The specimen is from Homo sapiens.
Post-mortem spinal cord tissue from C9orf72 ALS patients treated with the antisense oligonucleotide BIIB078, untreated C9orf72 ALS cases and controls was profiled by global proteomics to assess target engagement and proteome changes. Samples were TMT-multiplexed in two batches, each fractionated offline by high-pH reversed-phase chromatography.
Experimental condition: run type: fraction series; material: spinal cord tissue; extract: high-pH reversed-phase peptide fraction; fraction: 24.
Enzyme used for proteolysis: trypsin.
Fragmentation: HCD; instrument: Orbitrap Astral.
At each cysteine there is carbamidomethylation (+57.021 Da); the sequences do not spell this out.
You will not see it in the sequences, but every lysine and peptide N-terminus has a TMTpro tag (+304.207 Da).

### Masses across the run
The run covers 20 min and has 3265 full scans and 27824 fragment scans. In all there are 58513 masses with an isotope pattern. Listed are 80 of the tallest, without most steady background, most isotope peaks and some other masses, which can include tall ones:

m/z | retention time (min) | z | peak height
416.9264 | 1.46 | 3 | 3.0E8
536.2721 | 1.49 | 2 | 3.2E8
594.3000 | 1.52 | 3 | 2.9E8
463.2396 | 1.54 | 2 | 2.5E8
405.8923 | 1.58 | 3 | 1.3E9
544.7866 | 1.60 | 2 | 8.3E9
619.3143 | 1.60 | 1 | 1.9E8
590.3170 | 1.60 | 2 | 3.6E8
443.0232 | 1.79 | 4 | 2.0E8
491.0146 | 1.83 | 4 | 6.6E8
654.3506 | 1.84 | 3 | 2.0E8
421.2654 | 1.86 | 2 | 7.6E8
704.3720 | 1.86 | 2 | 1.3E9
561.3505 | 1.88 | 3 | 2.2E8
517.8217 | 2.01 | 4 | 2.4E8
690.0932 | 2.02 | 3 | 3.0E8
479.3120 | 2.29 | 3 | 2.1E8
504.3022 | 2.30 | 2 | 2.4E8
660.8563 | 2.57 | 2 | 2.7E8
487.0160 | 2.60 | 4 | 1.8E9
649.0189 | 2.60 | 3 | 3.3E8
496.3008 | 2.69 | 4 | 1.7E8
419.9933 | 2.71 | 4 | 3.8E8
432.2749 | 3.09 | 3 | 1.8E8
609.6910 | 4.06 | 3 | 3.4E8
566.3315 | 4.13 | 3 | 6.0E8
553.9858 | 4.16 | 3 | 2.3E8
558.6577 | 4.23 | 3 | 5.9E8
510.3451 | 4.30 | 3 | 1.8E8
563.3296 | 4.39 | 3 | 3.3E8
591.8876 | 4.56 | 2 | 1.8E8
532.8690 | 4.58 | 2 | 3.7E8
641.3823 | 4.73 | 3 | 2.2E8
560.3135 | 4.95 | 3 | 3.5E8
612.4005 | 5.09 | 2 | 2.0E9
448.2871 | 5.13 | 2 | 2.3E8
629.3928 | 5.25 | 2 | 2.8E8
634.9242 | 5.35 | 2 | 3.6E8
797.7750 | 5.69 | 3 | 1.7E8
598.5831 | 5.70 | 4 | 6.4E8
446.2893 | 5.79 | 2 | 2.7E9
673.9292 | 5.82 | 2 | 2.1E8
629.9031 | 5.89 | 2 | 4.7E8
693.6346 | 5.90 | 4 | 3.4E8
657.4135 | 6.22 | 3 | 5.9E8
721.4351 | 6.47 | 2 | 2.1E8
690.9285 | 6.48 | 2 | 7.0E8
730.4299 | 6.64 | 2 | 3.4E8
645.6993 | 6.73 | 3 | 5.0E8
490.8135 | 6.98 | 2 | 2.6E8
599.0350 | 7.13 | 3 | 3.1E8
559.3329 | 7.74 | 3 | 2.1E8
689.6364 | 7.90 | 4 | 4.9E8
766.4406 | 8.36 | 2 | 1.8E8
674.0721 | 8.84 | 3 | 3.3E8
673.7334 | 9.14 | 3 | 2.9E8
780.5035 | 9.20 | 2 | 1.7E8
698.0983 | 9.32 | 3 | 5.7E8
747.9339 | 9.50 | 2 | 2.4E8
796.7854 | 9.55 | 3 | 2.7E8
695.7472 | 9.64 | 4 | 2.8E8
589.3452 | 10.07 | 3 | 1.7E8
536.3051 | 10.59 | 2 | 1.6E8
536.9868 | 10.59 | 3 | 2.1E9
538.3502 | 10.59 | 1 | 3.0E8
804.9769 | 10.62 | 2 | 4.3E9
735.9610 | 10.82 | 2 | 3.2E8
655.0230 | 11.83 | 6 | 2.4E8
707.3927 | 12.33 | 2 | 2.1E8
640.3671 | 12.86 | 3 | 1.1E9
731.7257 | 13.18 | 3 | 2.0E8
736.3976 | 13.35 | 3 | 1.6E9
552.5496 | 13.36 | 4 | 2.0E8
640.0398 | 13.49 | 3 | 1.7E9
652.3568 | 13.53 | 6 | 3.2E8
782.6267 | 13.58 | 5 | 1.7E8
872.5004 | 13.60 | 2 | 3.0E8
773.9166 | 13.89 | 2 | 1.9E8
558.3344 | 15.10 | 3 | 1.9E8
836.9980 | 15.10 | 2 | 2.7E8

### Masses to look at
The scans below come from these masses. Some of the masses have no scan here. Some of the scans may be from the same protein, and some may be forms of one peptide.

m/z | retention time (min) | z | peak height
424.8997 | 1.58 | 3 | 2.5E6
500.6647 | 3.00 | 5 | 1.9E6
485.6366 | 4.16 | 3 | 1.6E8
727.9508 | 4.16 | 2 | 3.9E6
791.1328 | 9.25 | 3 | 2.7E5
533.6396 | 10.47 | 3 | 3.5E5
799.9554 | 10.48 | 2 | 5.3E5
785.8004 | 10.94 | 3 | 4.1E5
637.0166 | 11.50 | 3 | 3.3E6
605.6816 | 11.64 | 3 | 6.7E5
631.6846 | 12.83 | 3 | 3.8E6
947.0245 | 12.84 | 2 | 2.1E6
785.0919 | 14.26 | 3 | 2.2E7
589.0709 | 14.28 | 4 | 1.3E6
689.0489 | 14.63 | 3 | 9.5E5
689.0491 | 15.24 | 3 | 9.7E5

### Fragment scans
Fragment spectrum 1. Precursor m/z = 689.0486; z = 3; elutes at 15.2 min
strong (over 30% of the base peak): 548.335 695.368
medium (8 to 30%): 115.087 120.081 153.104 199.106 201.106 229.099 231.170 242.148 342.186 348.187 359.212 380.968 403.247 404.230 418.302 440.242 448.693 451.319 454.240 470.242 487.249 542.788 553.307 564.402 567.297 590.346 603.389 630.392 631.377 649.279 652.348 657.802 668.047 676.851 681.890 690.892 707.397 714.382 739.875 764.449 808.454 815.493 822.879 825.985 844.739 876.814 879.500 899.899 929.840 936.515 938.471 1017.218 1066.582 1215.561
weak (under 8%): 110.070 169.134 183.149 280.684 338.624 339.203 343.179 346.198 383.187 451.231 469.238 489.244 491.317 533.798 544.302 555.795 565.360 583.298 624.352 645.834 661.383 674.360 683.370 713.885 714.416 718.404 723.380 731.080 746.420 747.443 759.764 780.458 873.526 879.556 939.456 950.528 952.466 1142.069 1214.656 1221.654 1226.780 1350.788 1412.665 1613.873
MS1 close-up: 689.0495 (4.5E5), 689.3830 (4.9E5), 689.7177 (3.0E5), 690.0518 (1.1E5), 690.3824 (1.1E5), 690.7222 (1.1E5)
Call: SVGM[+15.9949]IAGGTGITPMLQVI
Match probability: 0.85
Source protein: NADH-cytochrome b5 reductase 3 (CYB5R3, P00387)
Marked peaks: 695.37 = b4 | 548.34 = b3 | 470.24 = int(PMLQ) | 231.17 = y2 | 808.45 = b5 | 815.49 = b6-CH4SO | 631.38 = b4-CH4SO | 879.50 = b6 | 242.15 = int(IAG) | 342.19 = int(PML) | 936.52 = b7 | 683.37 = prec-NH3^3 | 491.32 = b2 | 780.46 = a5

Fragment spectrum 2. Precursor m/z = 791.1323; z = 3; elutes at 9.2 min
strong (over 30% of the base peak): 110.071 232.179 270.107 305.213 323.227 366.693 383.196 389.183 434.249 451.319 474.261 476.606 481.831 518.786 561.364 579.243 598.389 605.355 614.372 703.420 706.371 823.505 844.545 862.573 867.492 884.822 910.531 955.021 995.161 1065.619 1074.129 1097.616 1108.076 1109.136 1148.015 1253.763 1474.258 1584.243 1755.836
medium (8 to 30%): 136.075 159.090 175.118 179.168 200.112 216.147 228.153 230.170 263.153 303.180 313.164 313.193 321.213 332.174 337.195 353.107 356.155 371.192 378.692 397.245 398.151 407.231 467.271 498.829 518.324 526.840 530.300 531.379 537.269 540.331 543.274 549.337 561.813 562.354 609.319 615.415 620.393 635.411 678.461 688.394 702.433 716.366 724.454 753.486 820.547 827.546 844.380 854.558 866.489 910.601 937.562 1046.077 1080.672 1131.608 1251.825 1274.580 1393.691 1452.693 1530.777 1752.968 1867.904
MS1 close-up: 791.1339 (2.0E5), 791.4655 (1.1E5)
Call: M[+15.9949]KPVPDLVPGN[+0.9840]FK
Match probability: 0.50
Source protein: Fibrinogen alpha chain (FGA, P02671), if the peptide is right
Marked peaks: 867.49 = y5 | 451.32 = y1 | 598.39 = y2 | 305.21 = tag ion | 703.42 = b7^2 | 434.25 = y5^2 | 540.33 = y7^2 | 1080.67 = b4

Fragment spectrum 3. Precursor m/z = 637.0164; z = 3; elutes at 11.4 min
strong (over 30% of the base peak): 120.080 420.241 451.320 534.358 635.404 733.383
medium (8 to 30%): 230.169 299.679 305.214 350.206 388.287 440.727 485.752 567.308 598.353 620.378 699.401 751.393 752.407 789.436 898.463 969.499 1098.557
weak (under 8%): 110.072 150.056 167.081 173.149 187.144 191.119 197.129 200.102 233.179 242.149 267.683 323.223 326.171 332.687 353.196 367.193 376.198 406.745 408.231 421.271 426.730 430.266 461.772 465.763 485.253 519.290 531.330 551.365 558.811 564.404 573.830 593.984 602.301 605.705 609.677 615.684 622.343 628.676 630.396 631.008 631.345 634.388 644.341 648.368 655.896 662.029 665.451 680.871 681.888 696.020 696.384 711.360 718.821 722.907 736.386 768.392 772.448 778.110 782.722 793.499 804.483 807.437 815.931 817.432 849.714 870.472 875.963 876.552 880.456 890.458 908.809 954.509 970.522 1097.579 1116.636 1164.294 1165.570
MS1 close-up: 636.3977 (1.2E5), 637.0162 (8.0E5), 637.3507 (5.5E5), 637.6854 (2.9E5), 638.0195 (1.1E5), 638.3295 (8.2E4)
Call: DFPSFAQLTM[+15.9949]K
Match probability: 0.99
Source protein: Diphosphomevalonate decarboxylase (MVD, P53602)
Marked peaks: 120.08 = Imm-F | 733.38 = b4-H2O | 451.32 = y1 | 635.40 = y3-CH4SO | 420.24 = b1 | 534.36 = y2-CH4SO | 598.35 = y2 | 751.39 = b4 | 567.31 = b2 | 898.46 = b5 | 699.40 = y3 | 969.50 = b6 | 299.68 = y2^2 | 305.21 = tag ion | 350.21 = y3^2 | 406.75 = y4^2 | 870.47 = a5 | 631.35 = prec-NH3^3 | 242.15 = int(QL) | 200.10 = int(AQ) | 267.68 = y2-CH4SO^2 | 461.77 = y5-H2O^2 | 644.34 = int(PSFAQL) | 880.46 = b5-H2O | 615.68 = prec-CH4SO^3 | 631.01 = prec-H2O^3

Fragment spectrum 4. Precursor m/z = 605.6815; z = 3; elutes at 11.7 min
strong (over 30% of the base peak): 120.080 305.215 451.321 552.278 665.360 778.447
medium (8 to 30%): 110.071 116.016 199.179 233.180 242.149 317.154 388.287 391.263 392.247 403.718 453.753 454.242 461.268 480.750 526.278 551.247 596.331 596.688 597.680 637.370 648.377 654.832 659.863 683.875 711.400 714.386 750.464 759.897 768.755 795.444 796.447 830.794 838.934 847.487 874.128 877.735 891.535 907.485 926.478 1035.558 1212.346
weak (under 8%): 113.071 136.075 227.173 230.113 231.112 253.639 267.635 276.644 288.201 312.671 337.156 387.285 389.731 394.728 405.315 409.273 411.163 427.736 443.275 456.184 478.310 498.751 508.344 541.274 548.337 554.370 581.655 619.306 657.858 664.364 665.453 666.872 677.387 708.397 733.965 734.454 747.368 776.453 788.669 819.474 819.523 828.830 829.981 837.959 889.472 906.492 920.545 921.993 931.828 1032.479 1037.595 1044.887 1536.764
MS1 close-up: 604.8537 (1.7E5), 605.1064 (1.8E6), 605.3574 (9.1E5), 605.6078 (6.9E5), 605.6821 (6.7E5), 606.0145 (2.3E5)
Call: SCLLLQFTD[-18.0106]K
Match probability: 0.75
Alternative assignments: SCLLLQFT[-18.0106]DK, probability 0.15
These differ only in where the modification sits.
Source protein: Ras-related protein Rab-2A (RAB2A, P61019) (or a close relative)
Marked peaks for the first candidate: 665.36 = b3 | 778.45 = b4 | 552.28 = b2 | 451.32 = y1 | 305.22 = tag ion | 120.08 = Imm-F | 796.45 = y4 | 637.37 = a3 | 907.49 = y5-NH3 | 891.54 = b5 | 392.25 = b1 | 453.75 = y5-H2O^2 | 454.24 = y5-NH3^2 | 1037.60 = y6 | 548.34 = y2

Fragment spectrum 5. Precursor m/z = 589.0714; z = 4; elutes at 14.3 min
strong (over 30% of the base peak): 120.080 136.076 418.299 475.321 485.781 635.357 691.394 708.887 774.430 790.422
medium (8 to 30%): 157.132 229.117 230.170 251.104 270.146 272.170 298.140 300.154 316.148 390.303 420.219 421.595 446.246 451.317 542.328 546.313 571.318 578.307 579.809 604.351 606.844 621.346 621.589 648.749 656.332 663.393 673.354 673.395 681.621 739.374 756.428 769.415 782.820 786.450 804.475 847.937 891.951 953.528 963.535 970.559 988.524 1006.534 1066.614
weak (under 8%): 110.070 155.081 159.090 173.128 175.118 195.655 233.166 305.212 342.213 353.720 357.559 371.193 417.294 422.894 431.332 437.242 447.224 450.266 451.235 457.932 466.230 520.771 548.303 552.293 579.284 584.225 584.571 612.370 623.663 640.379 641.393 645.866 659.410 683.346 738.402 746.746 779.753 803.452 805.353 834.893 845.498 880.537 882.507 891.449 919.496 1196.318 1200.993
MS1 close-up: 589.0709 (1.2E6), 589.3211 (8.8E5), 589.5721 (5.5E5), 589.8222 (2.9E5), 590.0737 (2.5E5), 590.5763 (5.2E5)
Call: LGPSDYFGEIALLMNRPR
Match probability: 0.99
Source protein: cAMP-dependent protein kinase type I-alpha regulatory subunit (PRKAR1A, P10644)
Marked peaks: 635.36 = y11^2 | 136.08 = Imm-Y | 120.08 = Imm-F | 708.89 = y12^2 | 475.32 = b2 | 774.43 = b5 | 418.30 = b1 | 790.42 = y13^2 | 485.78 = y8^2 | 542.33 = y9^2 | 272.17 = y2 | 656.33 = y5-NH3 | 847.94 = y14^2 | 756.43 = b5-H2O | 606.84 = y10^2 | 953.53 = y8-NH3 | 1066.61 = y9-NH3 | 673.35 = y5 | 769.42 = y6-NH3 | 891.95 = y15^2+i | 300.15 = int(GEI) | 970.56 = y8 | 786.45 = y6 | 390.30 = a1 | 891.45 = y15^2 | 175.12 = y1 | 450.27 = y7^2 | 584.57 = prec-H2O^4 | 919.50 = b6-H2O | 305.21 = tag ion | 659.41 = b4 | 641.39 = b4-H2O | 447.22 = int(FGEI) | 371.19 = int(GEIA) | 155.08 = int(GP) | 882.51 = y7-NH3

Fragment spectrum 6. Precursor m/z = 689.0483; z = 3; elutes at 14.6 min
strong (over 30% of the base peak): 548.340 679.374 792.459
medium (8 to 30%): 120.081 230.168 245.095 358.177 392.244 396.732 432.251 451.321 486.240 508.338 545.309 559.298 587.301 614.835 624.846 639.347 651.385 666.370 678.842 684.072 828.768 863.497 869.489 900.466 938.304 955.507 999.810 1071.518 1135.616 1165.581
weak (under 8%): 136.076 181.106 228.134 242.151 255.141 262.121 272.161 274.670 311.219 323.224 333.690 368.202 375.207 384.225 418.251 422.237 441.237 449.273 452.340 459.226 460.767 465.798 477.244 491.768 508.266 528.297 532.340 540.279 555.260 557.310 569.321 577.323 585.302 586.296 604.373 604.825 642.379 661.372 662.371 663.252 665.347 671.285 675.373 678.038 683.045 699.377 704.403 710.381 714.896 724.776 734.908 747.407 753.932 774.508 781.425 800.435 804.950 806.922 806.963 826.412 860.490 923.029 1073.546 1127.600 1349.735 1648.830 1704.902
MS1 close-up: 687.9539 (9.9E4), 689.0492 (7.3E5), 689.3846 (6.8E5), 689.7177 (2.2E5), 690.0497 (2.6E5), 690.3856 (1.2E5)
Call: SVGMIAGGTGITPM[+15.9949]LQVI
Match probability: 0.75
Alternative assignments: SVGMIAGGTGITP[+15.9949]MLQVI, probability 0.10
These differ only in where the modification sits.
Source protein: NADH-cytochrome b5 reductase 3 (CYB5R3, P00387)
Marked peaks for the first candidate: 679.37 = b4 | 792.46 = b5 | 548.34 = b3 | 486.24 = int(PM[+15.9949]LQ) | 651.39 = a4 | 1135.62 = b10 | 863.50 = b6 | 358.18 = int(PM[+15.9949]L) | 392.24 = b1 | 1349.74 = b12 | 585.30 = int(PM[+15.9949]LQV) | 272.16 = int(TGI) | 242.15 = int(IAG) | 459.23 = int(ITPM[+15.9949]) | 699.38 = y6-NH3 | 661.37 = b4-H2O | 800.44 = y7-NH3 | 1127.60 = y11-H2O | 683.05 = prec-H2O^3

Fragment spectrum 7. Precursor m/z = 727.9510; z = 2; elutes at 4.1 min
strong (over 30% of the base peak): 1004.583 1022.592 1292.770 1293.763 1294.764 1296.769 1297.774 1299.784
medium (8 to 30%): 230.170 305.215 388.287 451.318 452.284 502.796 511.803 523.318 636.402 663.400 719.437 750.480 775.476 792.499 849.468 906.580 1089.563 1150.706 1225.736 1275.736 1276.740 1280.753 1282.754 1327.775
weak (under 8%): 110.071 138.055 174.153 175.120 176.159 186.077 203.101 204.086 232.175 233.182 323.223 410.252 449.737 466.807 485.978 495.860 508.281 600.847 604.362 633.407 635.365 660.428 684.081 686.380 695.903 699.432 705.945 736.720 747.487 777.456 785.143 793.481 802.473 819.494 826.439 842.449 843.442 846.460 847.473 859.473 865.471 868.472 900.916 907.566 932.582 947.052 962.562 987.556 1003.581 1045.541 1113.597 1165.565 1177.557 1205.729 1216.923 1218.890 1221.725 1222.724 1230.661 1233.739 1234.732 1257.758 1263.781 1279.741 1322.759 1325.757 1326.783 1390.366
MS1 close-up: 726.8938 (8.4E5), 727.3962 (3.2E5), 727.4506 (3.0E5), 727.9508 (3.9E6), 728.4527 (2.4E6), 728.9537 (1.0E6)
Call: FAIRPDK
Match probability: 0.90
Source protein: NADH-cytochrome b5 reductase 3 (CYB5R3, P00387)
Marked peaks: 1004.58 = b6 | 451.32 = y1 | 663.40 = y3 | 719.44 = prec-NH3^2 | 523.32 = b2 | 792.50 = b4 | 775.48 = b4-NH3 | 502.80 = b6^2 | 636.40 = b3 | 452.28 = b1 | 305.22 = tag ion | 987.56 = b6-NH3 | 802.47 = y4-NH3 | 410.25 = y4^2 | 932.58 = y5 | 819.49 = y4

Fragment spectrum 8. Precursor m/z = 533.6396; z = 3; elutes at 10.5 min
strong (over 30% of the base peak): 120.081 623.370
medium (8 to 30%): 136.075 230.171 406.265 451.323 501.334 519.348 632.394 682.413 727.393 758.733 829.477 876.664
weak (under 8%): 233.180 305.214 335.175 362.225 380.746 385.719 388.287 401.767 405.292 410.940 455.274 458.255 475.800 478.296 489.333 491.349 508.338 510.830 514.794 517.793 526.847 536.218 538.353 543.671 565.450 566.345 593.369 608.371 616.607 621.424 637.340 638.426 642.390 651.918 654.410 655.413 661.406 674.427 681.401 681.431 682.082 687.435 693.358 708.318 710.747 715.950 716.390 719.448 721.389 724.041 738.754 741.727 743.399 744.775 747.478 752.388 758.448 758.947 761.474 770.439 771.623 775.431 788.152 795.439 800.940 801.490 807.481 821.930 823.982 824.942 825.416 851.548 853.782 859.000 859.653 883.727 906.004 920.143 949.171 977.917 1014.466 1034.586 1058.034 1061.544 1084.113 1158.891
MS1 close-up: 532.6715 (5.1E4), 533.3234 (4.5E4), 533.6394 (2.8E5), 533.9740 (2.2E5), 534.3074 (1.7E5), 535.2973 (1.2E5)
Call: TIYFFGDK
Match probability: 0.99
Source protein: Phosphomannomutase 2 (PMM2, O15305)
Marked peaks: 120.08 = Imm-F | 623.37 = y3 | 519.35 = b2 | 136.08 = Imm-Y | 682.41 = b3 | 829.48 = b4 | 451.32 = y1 | 406.27 = b1 | 501.33 = b2-H2O | 770.44 = y4 | 566.35 = y2 | 491.35 = a2 | 305.21 = tag ion | 654.41 = a3 | 801.49 = a4 | 385.72 = y4^2

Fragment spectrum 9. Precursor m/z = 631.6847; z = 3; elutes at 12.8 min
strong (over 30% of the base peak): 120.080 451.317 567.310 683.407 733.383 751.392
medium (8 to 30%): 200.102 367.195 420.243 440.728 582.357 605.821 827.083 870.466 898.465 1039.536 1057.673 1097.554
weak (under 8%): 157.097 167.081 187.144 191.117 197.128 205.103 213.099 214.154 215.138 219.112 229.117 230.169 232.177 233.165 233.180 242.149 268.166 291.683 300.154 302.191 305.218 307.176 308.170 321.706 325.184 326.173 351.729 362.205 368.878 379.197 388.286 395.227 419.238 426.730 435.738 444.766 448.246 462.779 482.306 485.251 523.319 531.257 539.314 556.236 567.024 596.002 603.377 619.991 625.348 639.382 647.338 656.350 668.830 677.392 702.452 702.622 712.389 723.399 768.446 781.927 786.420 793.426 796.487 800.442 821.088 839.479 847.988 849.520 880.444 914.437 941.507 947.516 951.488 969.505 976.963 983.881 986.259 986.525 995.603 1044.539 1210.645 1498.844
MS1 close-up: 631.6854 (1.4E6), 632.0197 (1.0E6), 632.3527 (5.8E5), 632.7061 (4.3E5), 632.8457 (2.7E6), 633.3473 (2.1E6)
Compared with scan 3, the neutral mass is about 16.00 Da lighter. The peaks in common include scan 3's b1, b2, b4, b5, b6 and y1. Moved by the same mass, divided by the ion's charge: that scan's y2 to 582.36, y2^2 to 291.68, y3 to 683.41.
Call: DFPSFAQLTMK
Match probability: 0.99
Source protein: Diphosphomevalonate decarboxylase (MVD, P53602)
Marked peaks: 120.08 = Imm-F | 683.41 = y3 | 451.32 = y1 | 733.38 = b4-H2O | 567.31 = b2 | 751.39 = b4 | 582.36 = y2 | 898.47 = b5 | 420.24 = b1 | 1097.55 = b7 | 200.10 = int(AQ) | 870.47 = a5 | 941.51 = a6 | 969.51 = b6 | 539.31 = a2 | 723.40 = a4 | 462.78 = y5^2 | 796.49 = y4 | 197.13 = int(LT-H2O) | 219.11 = int(FA) | 242.15 = int(QL) | 880.44 = b5-H2O | 191.12 = int(FA-CO) | 187.14 = int(LT-CO) | 951.49 = b6-H2O | 995.60 = y6 | 531.26 = int(PSFAQ) | 1210.65 = b8 | 215.14 = int(LT) | 214.15 = int(QL-CO) | 291.68 = y2^2

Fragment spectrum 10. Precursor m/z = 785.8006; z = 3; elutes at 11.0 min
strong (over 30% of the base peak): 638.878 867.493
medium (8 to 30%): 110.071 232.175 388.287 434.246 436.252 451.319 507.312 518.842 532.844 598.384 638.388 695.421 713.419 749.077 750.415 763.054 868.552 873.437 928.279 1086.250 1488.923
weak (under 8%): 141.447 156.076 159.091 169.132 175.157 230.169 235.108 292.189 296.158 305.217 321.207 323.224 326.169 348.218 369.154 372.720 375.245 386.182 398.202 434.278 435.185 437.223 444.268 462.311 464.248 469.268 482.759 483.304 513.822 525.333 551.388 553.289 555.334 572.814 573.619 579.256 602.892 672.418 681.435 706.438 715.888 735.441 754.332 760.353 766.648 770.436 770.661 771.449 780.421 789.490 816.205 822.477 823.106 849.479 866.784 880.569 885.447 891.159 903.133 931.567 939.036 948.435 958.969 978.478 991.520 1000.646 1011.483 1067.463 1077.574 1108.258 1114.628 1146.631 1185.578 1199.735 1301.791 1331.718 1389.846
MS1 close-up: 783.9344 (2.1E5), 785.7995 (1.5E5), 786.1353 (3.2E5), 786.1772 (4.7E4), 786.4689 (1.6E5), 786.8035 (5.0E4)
Call: MKPVPDLVPGN[+0.9840]FK
Match probability: 0.98
Source protein: Fibrinogen alpha chain (FGA, P02671)
Marked peaks: 638.88 = b6^2 | 867.49 = y5 | 598.38 = y2 | 451.32 = y1 | 695.42 = b7^2 | 532.84 = b4^2 | 713.42 = y3 | 868.55 = b2 | 434.25 = y5^2 | 1488.92 = b8 | 436.25 = b1 | 483.30 = b3^2 | 326.17 = int(PDL) | 1389.85 = b7 | 770.44 = y4

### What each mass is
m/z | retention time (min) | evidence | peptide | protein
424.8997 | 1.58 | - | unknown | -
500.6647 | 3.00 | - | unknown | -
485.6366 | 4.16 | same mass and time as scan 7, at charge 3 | FAIRPDK | CYB5R3
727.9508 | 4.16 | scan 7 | FAIRPDK | CYB5R3
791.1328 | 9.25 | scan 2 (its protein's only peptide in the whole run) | M[+15.9949]KPVPDLVPGN[+0.9840]FK (uncertain) | FGA, if the peptide is right (rests on one peptide)
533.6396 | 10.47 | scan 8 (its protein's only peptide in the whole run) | TIYFFGDK | PMM2 (rests on one peptide)
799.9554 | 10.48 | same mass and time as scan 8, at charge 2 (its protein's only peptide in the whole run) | TIYFFGDK | PMM2 (rests on one peptide)
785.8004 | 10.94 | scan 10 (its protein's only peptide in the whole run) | MKPVPDLVPGN[+0.9840]FK | FGA (rests on one peptide)
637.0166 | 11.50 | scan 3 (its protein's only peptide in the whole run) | DFPSFAQLTM[+15.9949]K | MVD (rests on one peptide)
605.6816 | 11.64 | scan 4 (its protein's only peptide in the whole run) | SCLLLQFTD[-18.0106]K (site uncertain) | RAB2A (or a close relative) (rests on one peptide)
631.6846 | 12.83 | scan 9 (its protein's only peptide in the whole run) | DFPSFAQLTMK | MVD (rests on one peptide)
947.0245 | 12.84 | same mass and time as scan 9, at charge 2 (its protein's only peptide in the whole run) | DFPSFAQLTMK | MVD (rests on one peptide)
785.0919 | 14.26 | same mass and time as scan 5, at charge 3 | LGPSDYFGEIALLMNRPR | PRKAR1A
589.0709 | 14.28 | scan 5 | LGPSDYFGEIALLMNRPR | PRKAR1A
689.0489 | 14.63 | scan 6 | SVGMIAGGTGITPM[+15.9949]LQVI (site uncertain) | CYB5R3
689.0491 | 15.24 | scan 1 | SVGM[+15.9949]IAGGTGITPMLQVI | CYB5R3

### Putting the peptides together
- Scans 1, 6 and 7: 2 peptides of NADH-cytochrome b5 reductase 3 (CYB5R3, P00387). These scans cover residues 157-163 and 174-191 of its 301 residues.